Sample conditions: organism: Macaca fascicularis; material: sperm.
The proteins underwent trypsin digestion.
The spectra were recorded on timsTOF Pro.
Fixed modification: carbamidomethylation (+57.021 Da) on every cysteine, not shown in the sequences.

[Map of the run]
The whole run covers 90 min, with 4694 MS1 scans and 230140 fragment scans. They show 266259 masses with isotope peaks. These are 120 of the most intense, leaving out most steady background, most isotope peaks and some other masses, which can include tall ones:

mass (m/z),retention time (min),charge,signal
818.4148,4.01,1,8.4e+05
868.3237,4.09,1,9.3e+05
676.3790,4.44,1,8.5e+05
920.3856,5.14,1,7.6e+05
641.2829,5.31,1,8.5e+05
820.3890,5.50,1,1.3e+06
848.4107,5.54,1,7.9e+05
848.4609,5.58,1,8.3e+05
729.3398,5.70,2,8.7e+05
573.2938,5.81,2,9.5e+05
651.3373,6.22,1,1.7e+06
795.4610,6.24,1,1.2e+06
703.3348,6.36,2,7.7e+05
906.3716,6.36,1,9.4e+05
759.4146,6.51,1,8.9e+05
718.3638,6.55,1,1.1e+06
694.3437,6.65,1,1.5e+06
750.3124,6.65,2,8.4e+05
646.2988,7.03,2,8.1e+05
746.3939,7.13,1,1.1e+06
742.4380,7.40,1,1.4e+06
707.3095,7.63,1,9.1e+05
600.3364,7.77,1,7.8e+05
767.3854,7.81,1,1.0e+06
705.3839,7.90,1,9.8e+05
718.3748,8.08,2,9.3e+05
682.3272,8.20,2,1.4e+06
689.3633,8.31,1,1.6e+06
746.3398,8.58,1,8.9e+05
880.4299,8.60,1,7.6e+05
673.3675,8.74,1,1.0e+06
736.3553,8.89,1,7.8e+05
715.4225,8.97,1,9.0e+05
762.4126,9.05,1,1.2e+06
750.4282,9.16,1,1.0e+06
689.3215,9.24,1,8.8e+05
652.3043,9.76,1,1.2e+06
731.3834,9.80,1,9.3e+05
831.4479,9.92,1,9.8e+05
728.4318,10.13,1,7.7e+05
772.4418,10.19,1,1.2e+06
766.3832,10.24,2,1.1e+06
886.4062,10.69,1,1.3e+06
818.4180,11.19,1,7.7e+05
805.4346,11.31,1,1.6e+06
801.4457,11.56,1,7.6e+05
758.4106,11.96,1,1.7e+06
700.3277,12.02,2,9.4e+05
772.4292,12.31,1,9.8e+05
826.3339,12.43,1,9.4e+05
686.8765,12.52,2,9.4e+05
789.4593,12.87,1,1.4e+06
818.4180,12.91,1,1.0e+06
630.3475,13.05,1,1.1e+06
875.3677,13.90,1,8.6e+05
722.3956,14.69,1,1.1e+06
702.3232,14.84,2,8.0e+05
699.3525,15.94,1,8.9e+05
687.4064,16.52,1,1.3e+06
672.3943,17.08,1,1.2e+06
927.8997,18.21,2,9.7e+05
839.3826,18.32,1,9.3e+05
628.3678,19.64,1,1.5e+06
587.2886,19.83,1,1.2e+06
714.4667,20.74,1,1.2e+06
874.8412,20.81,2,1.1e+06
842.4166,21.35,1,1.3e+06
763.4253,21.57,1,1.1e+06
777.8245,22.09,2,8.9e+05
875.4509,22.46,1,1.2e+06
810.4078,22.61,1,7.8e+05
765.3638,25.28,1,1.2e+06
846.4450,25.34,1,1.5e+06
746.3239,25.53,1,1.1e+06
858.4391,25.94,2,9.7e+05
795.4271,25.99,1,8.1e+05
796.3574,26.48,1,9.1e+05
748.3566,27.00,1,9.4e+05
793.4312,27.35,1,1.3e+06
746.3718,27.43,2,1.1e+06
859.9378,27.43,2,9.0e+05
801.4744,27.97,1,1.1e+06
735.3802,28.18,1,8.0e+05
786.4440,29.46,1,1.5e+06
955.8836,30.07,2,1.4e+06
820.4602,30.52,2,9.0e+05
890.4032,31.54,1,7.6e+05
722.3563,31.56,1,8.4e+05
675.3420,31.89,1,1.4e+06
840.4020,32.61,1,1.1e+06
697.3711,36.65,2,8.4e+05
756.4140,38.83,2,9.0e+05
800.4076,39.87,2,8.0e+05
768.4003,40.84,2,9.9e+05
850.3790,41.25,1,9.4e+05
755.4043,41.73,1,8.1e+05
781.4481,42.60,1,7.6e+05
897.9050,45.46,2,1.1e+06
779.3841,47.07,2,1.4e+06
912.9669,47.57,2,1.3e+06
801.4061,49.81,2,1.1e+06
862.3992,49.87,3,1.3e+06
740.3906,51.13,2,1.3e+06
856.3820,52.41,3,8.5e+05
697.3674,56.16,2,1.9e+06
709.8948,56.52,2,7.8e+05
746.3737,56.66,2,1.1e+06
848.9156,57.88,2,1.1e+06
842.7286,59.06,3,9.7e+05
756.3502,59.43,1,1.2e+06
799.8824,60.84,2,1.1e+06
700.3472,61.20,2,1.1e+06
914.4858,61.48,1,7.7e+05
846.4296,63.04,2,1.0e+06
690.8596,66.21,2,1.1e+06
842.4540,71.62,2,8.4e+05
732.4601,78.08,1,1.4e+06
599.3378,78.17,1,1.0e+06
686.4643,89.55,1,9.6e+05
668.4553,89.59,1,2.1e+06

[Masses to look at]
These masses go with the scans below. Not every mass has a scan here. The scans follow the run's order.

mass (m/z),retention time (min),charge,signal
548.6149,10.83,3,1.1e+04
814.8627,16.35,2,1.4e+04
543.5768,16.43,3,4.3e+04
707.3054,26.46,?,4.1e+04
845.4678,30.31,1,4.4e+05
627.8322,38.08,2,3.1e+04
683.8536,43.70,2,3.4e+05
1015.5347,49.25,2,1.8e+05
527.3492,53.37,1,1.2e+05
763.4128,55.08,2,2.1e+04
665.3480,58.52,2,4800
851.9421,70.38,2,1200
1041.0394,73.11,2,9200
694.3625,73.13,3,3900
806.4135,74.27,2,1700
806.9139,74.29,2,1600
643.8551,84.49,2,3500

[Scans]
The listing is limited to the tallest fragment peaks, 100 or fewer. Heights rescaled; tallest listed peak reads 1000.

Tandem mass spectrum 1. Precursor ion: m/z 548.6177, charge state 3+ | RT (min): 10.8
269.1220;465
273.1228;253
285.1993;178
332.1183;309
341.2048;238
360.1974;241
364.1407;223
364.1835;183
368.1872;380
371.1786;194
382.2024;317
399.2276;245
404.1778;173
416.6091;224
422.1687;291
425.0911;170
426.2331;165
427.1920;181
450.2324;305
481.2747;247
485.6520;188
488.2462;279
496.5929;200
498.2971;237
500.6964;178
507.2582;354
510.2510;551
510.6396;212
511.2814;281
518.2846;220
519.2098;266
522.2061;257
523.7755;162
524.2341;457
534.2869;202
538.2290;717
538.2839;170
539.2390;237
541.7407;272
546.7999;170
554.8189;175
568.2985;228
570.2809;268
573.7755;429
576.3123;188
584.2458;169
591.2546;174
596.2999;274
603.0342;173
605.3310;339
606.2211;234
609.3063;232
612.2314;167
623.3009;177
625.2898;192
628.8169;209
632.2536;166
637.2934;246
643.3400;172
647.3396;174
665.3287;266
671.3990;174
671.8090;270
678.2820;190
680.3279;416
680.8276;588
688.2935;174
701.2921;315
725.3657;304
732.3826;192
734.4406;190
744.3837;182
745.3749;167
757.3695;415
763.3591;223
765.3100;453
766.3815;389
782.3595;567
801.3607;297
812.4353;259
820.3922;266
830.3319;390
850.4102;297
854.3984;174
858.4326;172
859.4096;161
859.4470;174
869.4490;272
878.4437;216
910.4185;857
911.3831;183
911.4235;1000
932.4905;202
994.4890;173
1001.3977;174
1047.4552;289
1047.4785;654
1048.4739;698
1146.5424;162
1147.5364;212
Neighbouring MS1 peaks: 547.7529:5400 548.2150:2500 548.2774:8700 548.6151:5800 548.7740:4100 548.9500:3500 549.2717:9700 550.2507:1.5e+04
Assigned peaks: y4 at 510.2510; y7 +SNA at 782.3595; y9 +GA at 910.4185; y10 +H at 1047.4785; y11 +V at 1146.5424; y11²⁺ at 573.7755; y12²⁺ +V at 623.3009; y13²⁺ +N at 680.3279; b3 +LK(carb)N at 399.2276; b4 +V at 498.2971; y13-NH3²⁺ at 671.8090; y14-NH3²⁺ at 757.3695; b3-NH3 at 382.2024; b4-NH3 at 481.2747; b9-NH3 at 932.4905; y13²⁺ isotope at 680.8276; y10 isotope at 1048.4739; y11 isotope at 1147.5364
Possible peptides:
1. LK(carb)NVVHGASNAYEAK, probable

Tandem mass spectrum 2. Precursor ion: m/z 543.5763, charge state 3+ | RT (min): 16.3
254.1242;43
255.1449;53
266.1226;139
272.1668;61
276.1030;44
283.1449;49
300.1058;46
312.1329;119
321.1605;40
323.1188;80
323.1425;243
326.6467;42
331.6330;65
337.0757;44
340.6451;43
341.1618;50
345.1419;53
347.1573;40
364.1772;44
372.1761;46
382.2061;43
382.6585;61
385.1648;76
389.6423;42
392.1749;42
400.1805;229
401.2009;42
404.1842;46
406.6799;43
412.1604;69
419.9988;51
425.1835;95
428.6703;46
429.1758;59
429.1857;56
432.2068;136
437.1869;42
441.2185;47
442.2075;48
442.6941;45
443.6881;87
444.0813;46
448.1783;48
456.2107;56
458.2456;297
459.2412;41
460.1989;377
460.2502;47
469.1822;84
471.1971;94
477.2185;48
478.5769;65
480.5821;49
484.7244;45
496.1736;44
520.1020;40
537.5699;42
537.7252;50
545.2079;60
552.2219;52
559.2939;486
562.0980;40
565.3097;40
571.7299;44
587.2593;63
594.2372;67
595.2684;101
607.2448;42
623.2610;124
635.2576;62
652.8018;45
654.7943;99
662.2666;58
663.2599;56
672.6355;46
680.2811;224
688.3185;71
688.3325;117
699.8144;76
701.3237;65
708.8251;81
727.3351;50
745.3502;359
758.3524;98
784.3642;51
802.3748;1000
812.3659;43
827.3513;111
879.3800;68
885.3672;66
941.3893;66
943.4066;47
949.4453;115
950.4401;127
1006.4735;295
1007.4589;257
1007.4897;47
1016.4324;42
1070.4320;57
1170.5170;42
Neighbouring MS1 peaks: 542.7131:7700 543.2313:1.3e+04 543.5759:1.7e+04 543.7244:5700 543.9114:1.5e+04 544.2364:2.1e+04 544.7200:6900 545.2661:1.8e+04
Assigned peaks: y2 +PR at 272.1668; y3 +W at 458.2456; y4 +T at 559.2939; y5 +E at 688.3325; y6 +G at 745.3502; y7 +G at 802.3748; y8 +F at 949.4453; y9 +G at 1006.4735; b3 +GHQ at 323.1425; b4 +H at 460.1989; b5 +Y at 623.2610; b5²⁺ at 312.1329; b6 +G at 680.2811; b6²⁺ at 340.6451; b7 +F at 827.3513; b8²⁺ +G at 442.6941; b9 +G at 941.3893; b9²⁺ at 471.1971; b10 +E at 1070.4320; y2-NH3 at 255.1449; y3-NH3 at 441.2185; y6-H2O at 727.3351; y6-H2O²⁺ at 364.1772; y7-H2O at 784.3642; y12-H2O²⁺ at 708.8251; b6-H2O at 662.2666; b6-NH3 at 663.2599; a4 at 432.2068; a5 at 595.2684; precursor-H2O³⁺ at 537.5699; int(HQ) at 266.1226; int(QHY) at 429.1857; y8 isotope at 950.4401
Possible peptides:
1. GHQHYGFGGETWPR, confident

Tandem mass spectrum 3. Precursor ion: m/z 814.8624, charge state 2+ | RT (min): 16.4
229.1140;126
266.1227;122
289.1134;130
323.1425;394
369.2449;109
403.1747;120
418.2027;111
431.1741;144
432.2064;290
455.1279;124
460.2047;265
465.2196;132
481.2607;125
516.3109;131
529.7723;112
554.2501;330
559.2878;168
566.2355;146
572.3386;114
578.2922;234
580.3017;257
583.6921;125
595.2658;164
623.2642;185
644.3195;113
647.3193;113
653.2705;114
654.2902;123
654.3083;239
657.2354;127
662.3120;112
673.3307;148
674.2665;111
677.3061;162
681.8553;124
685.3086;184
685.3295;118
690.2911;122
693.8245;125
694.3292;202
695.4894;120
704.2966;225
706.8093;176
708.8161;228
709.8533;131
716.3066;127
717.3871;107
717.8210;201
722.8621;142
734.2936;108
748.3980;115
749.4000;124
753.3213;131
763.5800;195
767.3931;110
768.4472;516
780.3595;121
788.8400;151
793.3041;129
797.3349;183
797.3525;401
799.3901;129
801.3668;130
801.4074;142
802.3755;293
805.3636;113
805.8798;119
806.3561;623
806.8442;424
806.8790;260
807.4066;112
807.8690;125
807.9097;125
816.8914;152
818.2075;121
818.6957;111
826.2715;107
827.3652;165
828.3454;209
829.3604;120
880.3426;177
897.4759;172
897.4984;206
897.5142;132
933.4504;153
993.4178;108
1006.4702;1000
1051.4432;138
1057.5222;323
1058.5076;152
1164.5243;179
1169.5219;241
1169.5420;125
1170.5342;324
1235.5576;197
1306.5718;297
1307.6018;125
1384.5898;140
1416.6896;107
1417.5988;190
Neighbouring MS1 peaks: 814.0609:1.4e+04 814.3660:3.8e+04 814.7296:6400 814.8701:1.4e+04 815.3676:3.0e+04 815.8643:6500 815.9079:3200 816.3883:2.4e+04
The same neutral mass as scan 2, at another charge and at about the same time. Recurring here: that scan's b3, b4, b5, b7, y4, y7 and y9.
Assigned peaks: y4 at 559.2878; y7 +GGE at 802.3755; y9 +GF at 1006.4702; y10 +Y at 1169.5420; y11 +H at 1306.5718; y12²⁺ +Q at 717.8210; b3 +GHQ at 323.1425; b4 +H at 460.2047; b5 +Y at 623.2642; b7 +GF at 827.3652; y12-NH3 at 1417.5988; y12-H2O²⁺ at 708.8161; a4 at 432.2064; a5 at 595.2658; precursor-H2O²⁺ at 805.8798; precursor-NH3²⁺ at 806.3561
Possible peptides:
1. GHQHYGFGGETWPR, probable

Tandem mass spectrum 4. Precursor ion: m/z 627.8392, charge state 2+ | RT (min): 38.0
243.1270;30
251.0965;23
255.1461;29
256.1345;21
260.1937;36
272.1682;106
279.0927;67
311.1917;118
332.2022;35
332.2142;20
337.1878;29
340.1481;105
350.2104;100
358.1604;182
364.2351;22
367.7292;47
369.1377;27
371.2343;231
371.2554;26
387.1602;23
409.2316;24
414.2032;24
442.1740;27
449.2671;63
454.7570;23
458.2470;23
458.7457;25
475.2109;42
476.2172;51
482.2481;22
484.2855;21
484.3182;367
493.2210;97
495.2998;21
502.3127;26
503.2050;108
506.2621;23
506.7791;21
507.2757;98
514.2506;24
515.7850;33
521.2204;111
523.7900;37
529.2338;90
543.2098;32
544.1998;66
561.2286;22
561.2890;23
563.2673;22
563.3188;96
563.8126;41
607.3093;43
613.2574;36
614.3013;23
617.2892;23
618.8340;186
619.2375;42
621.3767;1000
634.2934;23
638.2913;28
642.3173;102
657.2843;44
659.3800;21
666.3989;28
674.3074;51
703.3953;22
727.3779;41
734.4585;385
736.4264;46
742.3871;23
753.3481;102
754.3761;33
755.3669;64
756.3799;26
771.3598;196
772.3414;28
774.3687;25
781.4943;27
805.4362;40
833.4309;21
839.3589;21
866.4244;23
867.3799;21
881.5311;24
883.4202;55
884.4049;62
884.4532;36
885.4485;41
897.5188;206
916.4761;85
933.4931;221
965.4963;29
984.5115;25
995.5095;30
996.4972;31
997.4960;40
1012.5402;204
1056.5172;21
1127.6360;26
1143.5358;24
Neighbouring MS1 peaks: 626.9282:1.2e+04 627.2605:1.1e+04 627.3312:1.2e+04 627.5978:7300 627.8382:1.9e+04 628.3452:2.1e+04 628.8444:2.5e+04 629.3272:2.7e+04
Assigned peaks: y2 +PR at 272.1682; y3 +V at 371.2343; y4 +I at 484.3182; y5 +H at 621.3767; y5²⁺ at 311.1917; y6 +I at 734.4585; y6²⁺ at 367.7292; y7 +Y at 897.5188; y7²⁺ at 449.2671; y8 +D at 1012.5402; y8²⁺ at 506.7791; y9²⁺ +L at 563.3188; b2 +EL at 243.1270; b3 +D at 358.1604; b4 +Y at 521.2204; b5 +I at 634.2934; b6 +H at 771.3598; b7 +I at 884.4532; y2-NH3 at 255.1461; y8-NH3 at 995.5095; b3-H2O at 340.1481; b4-H2O at 503.2050; b6-H2O at 753.3481; b7-H2O at 866.4244; b8-H2O at 965.4963; a4 at 493.2210; precursor-H2O²⁺ at 618.8340; int(DY) at 279.0927; int(DYIH) at 529.2338
Possible peptides:
1. ELDYIHIVPR, confident

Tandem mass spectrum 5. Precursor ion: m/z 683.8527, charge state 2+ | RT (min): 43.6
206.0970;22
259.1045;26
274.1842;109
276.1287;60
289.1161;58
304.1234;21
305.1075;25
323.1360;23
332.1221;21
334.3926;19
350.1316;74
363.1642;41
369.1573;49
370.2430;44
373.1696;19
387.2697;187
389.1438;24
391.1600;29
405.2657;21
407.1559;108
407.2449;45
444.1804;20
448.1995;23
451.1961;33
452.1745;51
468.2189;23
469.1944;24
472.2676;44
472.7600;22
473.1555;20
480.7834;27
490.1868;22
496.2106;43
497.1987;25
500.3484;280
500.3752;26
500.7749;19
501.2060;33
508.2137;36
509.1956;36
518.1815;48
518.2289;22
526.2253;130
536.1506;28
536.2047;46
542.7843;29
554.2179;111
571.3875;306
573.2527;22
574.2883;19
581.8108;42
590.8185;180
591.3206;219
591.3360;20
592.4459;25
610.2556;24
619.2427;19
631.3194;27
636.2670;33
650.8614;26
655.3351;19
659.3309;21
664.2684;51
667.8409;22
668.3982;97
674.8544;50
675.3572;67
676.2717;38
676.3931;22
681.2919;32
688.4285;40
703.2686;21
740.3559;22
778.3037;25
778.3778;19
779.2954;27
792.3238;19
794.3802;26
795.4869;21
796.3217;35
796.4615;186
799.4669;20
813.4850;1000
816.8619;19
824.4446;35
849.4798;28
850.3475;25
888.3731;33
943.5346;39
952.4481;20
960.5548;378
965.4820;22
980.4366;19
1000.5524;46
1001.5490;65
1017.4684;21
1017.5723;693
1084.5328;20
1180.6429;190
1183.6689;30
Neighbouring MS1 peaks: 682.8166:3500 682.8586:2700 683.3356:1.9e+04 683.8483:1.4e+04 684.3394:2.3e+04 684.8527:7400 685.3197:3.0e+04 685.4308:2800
Assigned peaks: y2 +VR at 274.1842; y3 +L at 387.2697; y4 +I at 500.3484; y5 +A at 571.3875; y7 +QN at 813.4850; y7²⁺ at 407.2449; y8 +F at 960.5548; y8²⁺ at 480.7834; y9 +G at 1017.5723; y10 +Y at 1180.6429; y10²⁺ at 590.8185; y11²⁺ +E at 655.3351; b3 +GEY at 350.1316; b4 +G at 407.1559; b5 +F at 554.2179; b7 +QN at 796.3217; b9 +AI at 980.4366; y3-NH3 at 370.2430; y6-NH3 at 668.3982; y7-NH3 at 796.4615; y8-NH3 at 943.5346; y8-NH3²⁺ at 472.2676; y9-NH3 at 1000.5524; y9-NH3²⁺ at 500.7749; b3-H2O at 332.1221; b4-H2O at 389.1438; b5-H2O at 536.2047; b6-H2O at 664.2684; b7-H2O at 778.3037; b7-NH3 at 779.2954; a5 at 526.2253; a9 at 952.4481; precursor-H2O²⁺ at 674.8544; int(YGFQ) at 496.2106; int(EYGF) at 497.1987; y10²⁺ isotope at 591.3206; precursor-H2O²⁺ isotope at 675.3572
Possible peptides:
1. GEYGFQNAILVR, possible
2. GEYGFQNALIVR, possible

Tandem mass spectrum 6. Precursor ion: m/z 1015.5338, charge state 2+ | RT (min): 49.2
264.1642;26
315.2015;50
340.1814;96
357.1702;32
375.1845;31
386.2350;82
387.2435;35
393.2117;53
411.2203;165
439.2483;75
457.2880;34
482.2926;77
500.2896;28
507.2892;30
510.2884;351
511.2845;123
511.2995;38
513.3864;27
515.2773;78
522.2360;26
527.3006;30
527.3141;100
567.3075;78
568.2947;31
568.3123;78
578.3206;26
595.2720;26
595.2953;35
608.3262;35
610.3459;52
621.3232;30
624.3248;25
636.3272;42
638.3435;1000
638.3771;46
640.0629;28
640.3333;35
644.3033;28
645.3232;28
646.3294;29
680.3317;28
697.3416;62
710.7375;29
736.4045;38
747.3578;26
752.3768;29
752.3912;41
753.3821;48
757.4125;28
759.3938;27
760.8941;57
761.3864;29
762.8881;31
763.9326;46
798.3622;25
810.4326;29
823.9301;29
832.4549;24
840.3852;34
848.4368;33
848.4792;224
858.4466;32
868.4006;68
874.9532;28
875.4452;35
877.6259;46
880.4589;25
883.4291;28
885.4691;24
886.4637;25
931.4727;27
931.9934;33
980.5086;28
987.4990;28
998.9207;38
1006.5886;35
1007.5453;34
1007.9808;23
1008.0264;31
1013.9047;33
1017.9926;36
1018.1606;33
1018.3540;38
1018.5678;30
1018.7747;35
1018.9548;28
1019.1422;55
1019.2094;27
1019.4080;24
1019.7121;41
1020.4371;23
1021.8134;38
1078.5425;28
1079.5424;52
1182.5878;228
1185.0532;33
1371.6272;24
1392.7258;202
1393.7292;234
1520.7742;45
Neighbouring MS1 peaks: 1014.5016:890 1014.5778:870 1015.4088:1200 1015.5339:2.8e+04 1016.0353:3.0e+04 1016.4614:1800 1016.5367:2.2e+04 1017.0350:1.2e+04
Assigned peaks: y3 +PAK at 315.2015; y4 +A at 386.2350; y5 +E at 515.2773; y7 +LE at 757.4125; y9 +GA at 885.4691; y12 +PAE at 1182.5878; y14 +PL at 1392.7258; y15 +Q at 1520.7742; y15²⁺ at 760.8941; y16²⁺ +V at 810.4326; y17²⁺ +E at 874.9532; b4 at 411.2203; b5 +V at 510.2884; b6 +Q at 638.3435; b8 +PL at 848.4792; y15-NH3²⁺ at 752.3912; b3-H2O at 264.1642; b4-H2O at 393.2117; b6-NH3 at 621.3232; a5 at 482.2926; int(PIE) at 340.1814; int(PIEV) at 439.2483; int(PIEVQ) at 567.3075; y14 isotope at 1393.7292
Possible peptides:
1. APIEVQPLPAEGALEEAPAK, confident

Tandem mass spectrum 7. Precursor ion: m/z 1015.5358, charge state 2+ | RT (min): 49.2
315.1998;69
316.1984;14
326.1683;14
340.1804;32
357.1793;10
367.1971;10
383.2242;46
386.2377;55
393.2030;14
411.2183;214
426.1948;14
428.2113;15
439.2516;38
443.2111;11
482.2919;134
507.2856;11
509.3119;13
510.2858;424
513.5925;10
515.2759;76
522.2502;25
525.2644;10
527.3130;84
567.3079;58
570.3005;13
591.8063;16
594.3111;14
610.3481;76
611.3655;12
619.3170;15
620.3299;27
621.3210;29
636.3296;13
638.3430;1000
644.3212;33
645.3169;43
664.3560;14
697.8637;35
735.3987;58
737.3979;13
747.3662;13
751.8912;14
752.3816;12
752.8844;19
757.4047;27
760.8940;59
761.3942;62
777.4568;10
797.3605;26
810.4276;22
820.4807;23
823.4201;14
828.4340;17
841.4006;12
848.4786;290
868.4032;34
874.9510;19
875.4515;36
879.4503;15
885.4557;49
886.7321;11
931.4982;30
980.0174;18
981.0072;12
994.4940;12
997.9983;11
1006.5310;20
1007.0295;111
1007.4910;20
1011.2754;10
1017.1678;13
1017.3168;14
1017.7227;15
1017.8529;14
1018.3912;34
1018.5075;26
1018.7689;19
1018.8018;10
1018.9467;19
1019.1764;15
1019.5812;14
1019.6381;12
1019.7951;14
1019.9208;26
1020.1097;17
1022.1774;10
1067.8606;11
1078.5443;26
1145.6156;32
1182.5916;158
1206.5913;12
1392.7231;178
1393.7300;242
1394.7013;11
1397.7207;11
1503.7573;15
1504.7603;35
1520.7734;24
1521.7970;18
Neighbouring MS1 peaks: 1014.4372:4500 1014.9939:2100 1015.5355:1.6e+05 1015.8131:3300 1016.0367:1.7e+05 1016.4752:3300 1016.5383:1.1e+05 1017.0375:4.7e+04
The same precursor as scan 6 and at about the same time. Recurring here: that scan's y7, y9, y12, y14, y15, y15²⁺, y16²⁺ and y17²⁺.
Assigned peaks: y3 +PAK at 315.1998; y4 +A at 386.2377; y5 +E at 515.2759; y6 +E at 644.3212; y7 +L at 757.4047; y8 +A at 828.4340; y9 +G at 885.4557; y12 +PAE at 1182.5916; y12²⁺ at 591.8063; y14 +PL at 1392.7231; y15 +Q at 1520.7734; y15²⁺ at 760.8940; y16²⁺ +V at 810.4276; y17²⁺ +E at 874.9510; y18²⁺ +I at 931.4982; y19²⁺ +P at 980.0174; b4 at 411.2183; b5 +V at 510.2858; b6 +Q at 638.3430; b7 +P at 735.3987; b8 +L at 848.4786; b11 +PAE at 1145.6156; y15-NH3 at 1503.7573; y15-H2O²⁺ at 751.8912; y15-NH3²⁺ at 752.3816; b4-H2O at 393.2030; b6-H2O at 620.3299; b6-NH3 at 621.3210; a4 at 383.2242; a5 at 482.2919; a6 at 610.3481; a8 at 820.4807; precursor-H2O²⁺ at 1006.5310; precursor-NH3²⁺ at 1007.0295; int(PAEGA) at 426.1948; int(PIEV) at 439.2516; int(ALEE) at 443.2111; int(PIEVQ) at 567.3079; int(PIEVQP) at 664.3560; y15-NH3²⁺ isotope at 752.8844; y15²⁺ isotope at 761.3942; y17²⁺ isotope at 875.4515; y14 isotope at 1393.7300
Possible peptides:
1. APIEVQPLPAEGALEEAPAK, confident

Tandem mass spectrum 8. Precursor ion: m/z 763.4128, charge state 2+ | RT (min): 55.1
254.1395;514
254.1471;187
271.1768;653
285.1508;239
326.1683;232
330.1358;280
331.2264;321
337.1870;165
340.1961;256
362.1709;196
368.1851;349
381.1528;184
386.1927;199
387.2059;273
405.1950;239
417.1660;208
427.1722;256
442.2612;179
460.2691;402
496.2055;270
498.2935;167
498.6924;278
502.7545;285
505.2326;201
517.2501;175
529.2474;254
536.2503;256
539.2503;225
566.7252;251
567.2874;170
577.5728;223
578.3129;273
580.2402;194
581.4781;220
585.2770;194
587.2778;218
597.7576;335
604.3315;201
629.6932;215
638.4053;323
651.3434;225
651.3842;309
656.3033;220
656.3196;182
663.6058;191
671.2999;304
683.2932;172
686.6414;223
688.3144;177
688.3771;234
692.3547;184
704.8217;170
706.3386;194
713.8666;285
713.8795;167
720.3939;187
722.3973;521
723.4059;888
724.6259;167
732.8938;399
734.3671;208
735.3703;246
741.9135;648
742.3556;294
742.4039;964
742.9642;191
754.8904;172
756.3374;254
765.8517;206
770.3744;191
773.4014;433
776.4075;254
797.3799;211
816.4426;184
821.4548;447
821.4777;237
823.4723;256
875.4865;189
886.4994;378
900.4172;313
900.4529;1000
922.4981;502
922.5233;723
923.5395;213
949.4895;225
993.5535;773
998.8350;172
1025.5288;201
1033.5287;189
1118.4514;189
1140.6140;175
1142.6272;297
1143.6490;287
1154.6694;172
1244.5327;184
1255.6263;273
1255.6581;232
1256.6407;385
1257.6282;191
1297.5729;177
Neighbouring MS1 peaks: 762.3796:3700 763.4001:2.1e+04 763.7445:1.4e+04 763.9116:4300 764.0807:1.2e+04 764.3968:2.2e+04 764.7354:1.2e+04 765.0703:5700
Assigned peaks: y4 at 460.2691; y6 +YV at 722.3973; y7 +V at 821.4777; y8 +T at 922.5233; y9 +A at 993.5535; y10 +F at 1140.6140; y11 +D at 1255.6581; y12²⁺ +K(carb) at 713.8795; b2 +VK(carb) at 271.1768; y4-H2O at 442.2612; b2-NH3 at 254.1471; b5-NH3 at 587.2778; b8-H2O at 949.4895; precursor-NH3²⁺ at 754.8904
Possible peptides:
1. VK(carb)DFATVYVEAIK, probable

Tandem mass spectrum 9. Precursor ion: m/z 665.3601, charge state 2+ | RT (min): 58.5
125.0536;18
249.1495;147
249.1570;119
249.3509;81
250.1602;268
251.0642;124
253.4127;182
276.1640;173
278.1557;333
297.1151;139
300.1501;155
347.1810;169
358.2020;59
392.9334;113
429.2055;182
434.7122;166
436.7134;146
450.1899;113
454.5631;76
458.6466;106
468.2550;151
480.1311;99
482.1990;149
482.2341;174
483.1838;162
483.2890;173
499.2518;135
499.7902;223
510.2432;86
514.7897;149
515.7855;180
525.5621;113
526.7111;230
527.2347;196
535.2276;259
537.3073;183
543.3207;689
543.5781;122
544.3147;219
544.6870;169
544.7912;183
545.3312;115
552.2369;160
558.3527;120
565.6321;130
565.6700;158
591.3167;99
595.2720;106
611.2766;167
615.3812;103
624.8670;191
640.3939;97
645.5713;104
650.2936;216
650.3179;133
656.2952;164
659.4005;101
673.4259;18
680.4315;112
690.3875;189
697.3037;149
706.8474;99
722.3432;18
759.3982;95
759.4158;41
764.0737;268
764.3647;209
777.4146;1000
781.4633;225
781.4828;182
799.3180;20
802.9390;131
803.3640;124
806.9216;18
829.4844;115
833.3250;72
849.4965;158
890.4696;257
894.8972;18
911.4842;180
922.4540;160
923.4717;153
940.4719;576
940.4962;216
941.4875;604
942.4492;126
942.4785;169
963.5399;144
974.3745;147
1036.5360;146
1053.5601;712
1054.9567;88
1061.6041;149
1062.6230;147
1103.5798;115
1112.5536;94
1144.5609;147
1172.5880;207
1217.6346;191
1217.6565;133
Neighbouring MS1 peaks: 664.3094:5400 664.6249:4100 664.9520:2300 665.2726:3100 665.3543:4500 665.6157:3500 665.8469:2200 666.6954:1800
Assigned peaks: y2 +TR at 276.1640; y5 +PGL at 543.3207; y6 +F at 690.3875; y7 +S at 777.4146; y8 +Y at 940.4962; y9 +I at 1053.5601; b8 at 941.4875; y7-H2O at 759.4158; y8-H2O at 922.4540; b8-H2O at 923.4717; b9-H2O at 1036.5360; a2 at 249.1570
Possible peptides:
1. IYIYSFPGLTR, confident

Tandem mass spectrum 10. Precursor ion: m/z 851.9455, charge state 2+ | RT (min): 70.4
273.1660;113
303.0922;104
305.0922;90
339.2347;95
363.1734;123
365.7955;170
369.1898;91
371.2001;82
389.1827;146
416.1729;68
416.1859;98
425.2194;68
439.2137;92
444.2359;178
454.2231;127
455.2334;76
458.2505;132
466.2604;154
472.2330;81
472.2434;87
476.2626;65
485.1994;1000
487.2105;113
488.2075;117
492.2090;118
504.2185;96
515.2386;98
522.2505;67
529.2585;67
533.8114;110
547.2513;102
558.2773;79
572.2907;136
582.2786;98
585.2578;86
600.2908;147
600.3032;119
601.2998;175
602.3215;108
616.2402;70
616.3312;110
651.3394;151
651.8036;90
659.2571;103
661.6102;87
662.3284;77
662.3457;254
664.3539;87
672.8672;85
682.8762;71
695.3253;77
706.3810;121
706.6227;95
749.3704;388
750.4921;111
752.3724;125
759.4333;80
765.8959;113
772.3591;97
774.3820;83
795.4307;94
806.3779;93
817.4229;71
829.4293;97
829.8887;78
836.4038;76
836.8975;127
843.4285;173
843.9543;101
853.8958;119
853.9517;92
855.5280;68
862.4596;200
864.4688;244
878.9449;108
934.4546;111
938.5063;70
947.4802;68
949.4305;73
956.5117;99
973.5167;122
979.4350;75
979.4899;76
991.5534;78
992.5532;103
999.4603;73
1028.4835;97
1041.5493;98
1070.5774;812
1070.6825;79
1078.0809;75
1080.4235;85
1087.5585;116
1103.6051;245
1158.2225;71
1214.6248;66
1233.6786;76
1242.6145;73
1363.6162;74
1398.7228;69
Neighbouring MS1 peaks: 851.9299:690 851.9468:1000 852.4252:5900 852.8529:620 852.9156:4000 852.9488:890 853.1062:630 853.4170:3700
Assigned peaks: y4 at 476.2626; y5 +W at 662.3457; y6 +S at 749.3704; y7 +L at 862.4596; y9 +QL at 1103.6051; y10²⁺ +Q at 616.3312; y11²⁺ +I at 672.8672; y13²⁺ +AD at 765.8959; b5 at 472.2434; b6 +Q at 600.3032; b10 at 1041.5493; y4-H2O at 458.2505; y10-NH3 at 1214.6248; y11-NH3²⁺ at 664.3539; b5-H2O at 454.2231; b6-H2O at 582.2786; precursor-NH3²⁺ at 843.4285
Possible peptides:
1. ATADIQQLLSWESLK, confident

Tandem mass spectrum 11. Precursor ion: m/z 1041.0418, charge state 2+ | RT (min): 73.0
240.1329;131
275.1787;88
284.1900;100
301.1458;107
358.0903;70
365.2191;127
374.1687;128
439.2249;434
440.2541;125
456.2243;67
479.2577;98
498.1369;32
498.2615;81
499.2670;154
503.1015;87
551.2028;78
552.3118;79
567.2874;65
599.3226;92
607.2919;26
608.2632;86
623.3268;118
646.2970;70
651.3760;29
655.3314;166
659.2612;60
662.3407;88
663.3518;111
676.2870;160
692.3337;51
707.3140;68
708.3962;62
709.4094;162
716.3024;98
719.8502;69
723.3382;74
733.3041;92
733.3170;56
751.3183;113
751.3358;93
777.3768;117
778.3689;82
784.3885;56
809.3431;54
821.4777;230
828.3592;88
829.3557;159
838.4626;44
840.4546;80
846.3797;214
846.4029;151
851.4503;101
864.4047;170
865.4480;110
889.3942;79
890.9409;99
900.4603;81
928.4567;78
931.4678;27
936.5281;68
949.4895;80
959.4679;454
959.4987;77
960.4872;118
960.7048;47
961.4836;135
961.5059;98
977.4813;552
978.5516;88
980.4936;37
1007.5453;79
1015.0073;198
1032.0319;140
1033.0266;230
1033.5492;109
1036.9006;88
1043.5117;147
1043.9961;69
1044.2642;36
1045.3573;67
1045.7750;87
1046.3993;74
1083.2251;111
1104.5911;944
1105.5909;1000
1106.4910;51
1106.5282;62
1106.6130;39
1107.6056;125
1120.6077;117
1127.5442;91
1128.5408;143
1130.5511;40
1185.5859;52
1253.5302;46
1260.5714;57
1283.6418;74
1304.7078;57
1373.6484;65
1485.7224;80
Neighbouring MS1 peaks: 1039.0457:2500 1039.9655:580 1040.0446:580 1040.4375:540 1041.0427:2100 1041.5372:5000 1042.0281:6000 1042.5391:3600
Assigned peaks: y3 +YTR at 439.2249; y4 +I at 552.3118; y5 +V at 651.3760; y6 +G at 708.3962; y7 +L at 821.4777; y9 +AD at 1007.5453; y10 +P at 1104.5911; y12 +SI at 1304.7078; b3 +IIG at 284.1900; b7 at 662.3407; b8 +D at 777.3768; b9 +S at 864.4047; b10 +I at 977.4813; y17-NH3²⁺ at 890.9409; b5-H2O at 440.2541; b9-H2O at 846.4029; b10-H2O at 959.4679; b12-H2O at 1127.5442; a10 at 949.4895; precursor-H2O²⁺ at 1032.0319; y10 isotope at 1105.5909
Possible peptides:
1. IIGSSGFDSIPADLGVIYTR, likely
2. IIGSSGFDSIPADLGVLYTR, unlikely

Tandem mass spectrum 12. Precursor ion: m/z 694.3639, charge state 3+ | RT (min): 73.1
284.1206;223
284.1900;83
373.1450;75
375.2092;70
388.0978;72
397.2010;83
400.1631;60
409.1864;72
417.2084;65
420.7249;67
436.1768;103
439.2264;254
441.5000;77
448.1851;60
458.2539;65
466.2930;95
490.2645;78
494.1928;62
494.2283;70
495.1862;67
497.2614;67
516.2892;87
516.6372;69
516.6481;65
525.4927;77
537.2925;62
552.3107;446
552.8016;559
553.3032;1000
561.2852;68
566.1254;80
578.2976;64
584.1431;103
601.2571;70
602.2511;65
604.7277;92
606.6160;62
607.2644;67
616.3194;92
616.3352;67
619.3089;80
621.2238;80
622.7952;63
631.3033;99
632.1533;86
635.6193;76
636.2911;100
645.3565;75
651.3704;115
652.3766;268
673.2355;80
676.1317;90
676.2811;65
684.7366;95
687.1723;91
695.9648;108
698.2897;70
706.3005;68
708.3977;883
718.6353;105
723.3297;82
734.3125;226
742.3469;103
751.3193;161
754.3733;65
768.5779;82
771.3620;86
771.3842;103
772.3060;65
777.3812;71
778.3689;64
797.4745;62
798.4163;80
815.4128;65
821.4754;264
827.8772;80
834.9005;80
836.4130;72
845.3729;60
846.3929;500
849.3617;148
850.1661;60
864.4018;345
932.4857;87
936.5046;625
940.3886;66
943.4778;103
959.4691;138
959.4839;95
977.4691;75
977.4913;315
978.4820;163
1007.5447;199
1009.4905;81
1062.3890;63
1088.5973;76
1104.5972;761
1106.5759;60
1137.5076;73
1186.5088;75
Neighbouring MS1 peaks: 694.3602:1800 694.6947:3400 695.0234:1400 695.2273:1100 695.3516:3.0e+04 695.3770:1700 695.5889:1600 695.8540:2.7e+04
Assigned peaks: y3 +YTR at 439.2264; y4 +I at 552.3107; y5 +V at 651.3704; y6 +G at 708.3977; y7 +L at 821.4754; y8 +D at 936.5046; y9 +A at 1007.5447; y10 +P at 1104.5972; y10²⁺ at 552.8016; b3 +IIG at 284.1900; b5 +SS at 458.2539; b8 +GFD at 777.3812; b9 +S at 864.4018; b10 +I at 977.4913; b6-H2O at 497.2614; b9-H2O at 846.3929; b10-H2O at 959.4839; a9 at 836.4130; int(PAD) at 284.1206
Possible peptides:
1. IIGSSGFDSIPADLGVIYTR, likely
2. IIGSSGFDSIPADLGVLYTR, unlikely

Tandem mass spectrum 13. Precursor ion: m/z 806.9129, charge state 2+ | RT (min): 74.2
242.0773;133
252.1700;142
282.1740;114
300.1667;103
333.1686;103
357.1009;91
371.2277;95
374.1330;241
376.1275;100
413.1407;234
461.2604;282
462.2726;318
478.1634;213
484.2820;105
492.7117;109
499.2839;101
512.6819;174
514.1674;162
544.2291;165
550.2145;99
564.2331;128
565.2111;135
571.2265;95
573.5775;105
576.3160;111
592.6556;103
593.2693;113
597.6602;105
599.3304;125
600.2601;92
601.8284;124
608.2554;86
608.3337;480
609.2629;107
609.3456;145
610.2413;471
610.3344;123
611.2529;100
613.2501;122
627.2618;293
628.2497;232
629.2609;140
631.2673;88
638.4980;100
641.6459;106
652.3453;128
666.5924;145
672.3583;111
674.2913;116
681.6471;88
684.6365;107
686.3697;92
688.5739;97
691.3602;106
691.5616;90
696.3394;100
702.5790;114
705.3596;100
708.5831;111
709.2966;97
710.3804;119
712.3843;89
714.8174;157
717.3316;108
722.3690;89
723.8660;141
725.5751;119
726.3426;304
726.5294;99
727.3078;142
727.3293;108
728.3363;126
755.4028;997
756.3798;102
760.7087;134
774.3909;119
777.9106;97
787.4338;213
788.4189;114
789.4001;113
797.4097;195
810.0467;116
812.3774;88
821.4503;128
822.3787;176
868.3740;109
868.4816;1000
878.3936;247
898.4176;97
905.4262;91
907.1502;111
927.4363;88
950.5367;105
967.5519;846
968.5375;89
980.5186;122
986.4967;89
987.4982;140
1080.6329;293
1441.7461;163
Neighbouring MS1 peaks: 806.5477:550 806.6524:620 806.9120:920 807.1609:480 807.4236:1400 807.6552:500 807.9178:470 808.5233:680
Assigned peaks: y4 at 461.2604; y5 +F at 608.3337; y6 +F at 755.4028; y7 +L at 868.4816; y8 +V at 967.5519; y8²⁺ at 484.2820; y9 +L at 1080.6329; y14²⁺ at 777.9106; b4 at 374.1330; y8-NH3 at 950.5367; y13-NH3²⁺ at 712.3843; b3-NH3 at 242.0773; b4-NH3 at 357.1009; b5-H2O at 413.1407; b7-H2O at 627.2618; b7-NH3 at 628.2497; b8-H2O at 726.3426; b8-NH3 at 727.3293; b10-H2O at 986.4967; precursor-H2O²⁺ at 797.4097; int(GTLV) at 371.2277; b8-NH3 isotope at 728.3363; b10-H2O isotope at 987.4982
Possible peptides:
1. GNSDGTLVLFFSNLK isolated at M+1, confident

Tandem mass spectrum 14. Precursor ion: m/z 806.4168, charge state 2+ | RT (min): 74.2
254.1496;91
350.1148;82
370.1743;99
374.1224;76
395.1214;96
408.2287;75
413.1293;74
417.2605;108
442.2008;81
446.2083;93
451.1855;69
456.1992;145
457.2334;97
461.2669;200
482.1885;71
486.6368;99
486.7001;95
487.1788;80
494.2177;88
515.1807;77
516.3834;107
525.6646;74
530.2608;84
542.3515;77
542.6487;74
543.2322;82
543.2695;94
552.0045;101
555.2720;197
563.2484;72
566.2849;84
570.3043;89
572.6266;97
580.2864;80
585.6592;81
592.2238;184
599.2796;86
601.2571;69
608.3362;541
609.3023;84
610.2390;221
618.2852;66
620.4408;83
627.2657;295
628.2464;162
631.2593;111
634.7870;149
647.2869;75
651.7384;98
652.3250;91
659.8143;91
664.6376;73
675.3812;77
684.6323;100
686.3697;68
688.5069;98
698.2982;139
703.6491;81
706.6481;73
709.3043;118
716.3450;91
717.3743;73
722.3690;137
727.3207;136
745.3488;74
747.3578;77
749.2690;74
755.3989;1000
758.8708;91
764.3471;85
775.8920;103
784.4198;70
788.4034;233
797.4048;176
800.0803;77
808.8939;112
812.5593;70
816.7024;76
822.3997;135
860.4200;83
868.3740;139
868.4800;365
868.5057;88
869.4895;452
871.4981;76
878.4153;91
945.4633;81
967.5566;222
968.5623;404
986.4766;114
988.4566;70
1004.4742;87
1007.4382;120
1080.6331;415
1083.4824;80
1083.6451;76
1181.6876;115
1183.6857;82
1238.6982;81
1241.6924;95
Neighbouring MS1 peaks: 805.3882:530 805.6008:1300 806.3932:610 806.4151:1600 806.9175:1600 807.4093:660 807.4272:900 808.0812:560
Assigned peaks: y4 at 461.2669; y5 +F at 608.3362; y6 +F at 755.3989; y7 +L at 868.4800; y8 +V at 967.5566; y9 +L at 1080.6331; y10 +T at 1181.6876; y11 +G at 1238.6982; b4 at 374.1224; b5-H2O at 413.1293; b7-H2O at 627.2657; b7-NH3 at 628.2464; b8-NH3 at 727.3207; b10-H2O at 986.4766; precursor-H2O²⁺ at 797.4048
Possible peptides:
1. GNSDGTLVLFFSNLK, confident

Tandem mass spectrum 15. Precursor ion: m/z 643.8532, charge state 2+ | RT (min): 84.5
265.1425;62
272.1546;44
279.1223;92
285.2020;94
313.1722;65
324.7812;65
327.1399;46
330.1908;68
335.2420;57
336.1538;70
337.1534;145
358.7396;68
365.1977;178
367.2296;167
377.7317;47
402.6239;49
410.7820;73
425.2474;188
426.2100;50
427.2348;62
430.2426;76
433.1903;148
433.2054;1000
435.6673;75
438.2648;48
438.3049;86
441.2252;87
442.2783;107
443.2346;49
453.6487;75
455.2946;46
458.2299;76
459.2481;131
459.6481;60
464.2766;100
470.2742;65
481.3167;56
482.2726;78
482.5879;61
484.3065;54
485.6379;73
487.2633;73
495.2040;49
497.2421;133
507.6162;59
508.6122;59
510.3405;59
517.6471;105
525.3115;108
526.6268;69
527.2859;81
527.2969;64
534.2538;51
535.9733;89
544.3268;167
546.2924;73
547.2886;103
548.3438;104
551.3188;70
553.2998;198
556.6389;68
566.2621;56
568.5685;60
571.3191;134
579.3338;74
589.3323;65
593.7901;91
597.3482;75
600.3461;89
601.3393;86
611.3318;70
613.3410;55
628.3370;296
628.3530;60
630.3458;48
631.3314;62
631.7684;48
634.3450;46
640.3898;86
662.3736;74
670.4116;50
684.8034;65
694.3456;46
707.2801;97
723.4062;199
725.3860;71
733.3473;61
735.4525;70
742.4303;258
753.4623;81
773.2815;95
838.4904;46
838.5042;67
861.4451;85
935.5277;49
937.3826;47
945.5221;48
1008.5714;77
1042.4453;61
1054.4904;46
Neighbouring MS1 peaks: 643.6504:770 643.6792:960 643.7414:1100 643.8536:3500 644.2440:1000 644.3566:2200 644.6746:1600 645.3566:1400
Assigned peaks: y3 +GPY at 336.1538; y4 +P at 433.2054; y5 +L at 546.2924; b5 at 571.3191; b6 +G at 628.3530; b10 at 1008.5714; b4-H2O at 367.2296; b5-H2O at 553.2998; b7-H2O at 723.4062; a6 at 600.3461
Possible peptides:
1. GIITWGLLPGPY, confident

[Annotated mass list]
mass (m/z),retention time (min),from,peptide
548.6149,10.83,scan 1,LK(carb)NVVHGASNAYEAK
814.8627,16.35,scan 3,GHQHYGFGGETWPR
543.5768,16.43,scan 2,GHQHYGFGGETWPR
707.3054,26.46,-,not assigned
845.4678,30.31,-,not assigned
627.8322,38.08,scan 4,ELDYIHIVPR
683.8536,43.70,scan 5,GEYGFQNAILVR (I or L uncertain)
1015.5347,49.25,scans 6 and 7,APIEVQPLPAEGALEEAPAK
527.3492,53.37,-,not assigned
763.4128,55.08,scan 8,VK(carb)DFATVYVEAIK
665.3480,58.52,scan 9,IYIYSFPGLTR
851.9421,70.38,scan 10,ATADIQQLLSWESLK
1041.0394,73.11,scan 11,IIGSSGFDSIPADLGVIYTR (I or L uncertain)
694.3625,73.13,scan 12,IIGSSGFDSIPADLGVIYTR (I or L uncertain)
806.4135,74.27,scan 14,GNSDGTLVLFFSNLK
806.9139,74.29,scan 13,GNSDGTLVLFFSNLK isolated at M+1
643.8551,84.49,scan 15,GIITWGLLPGPY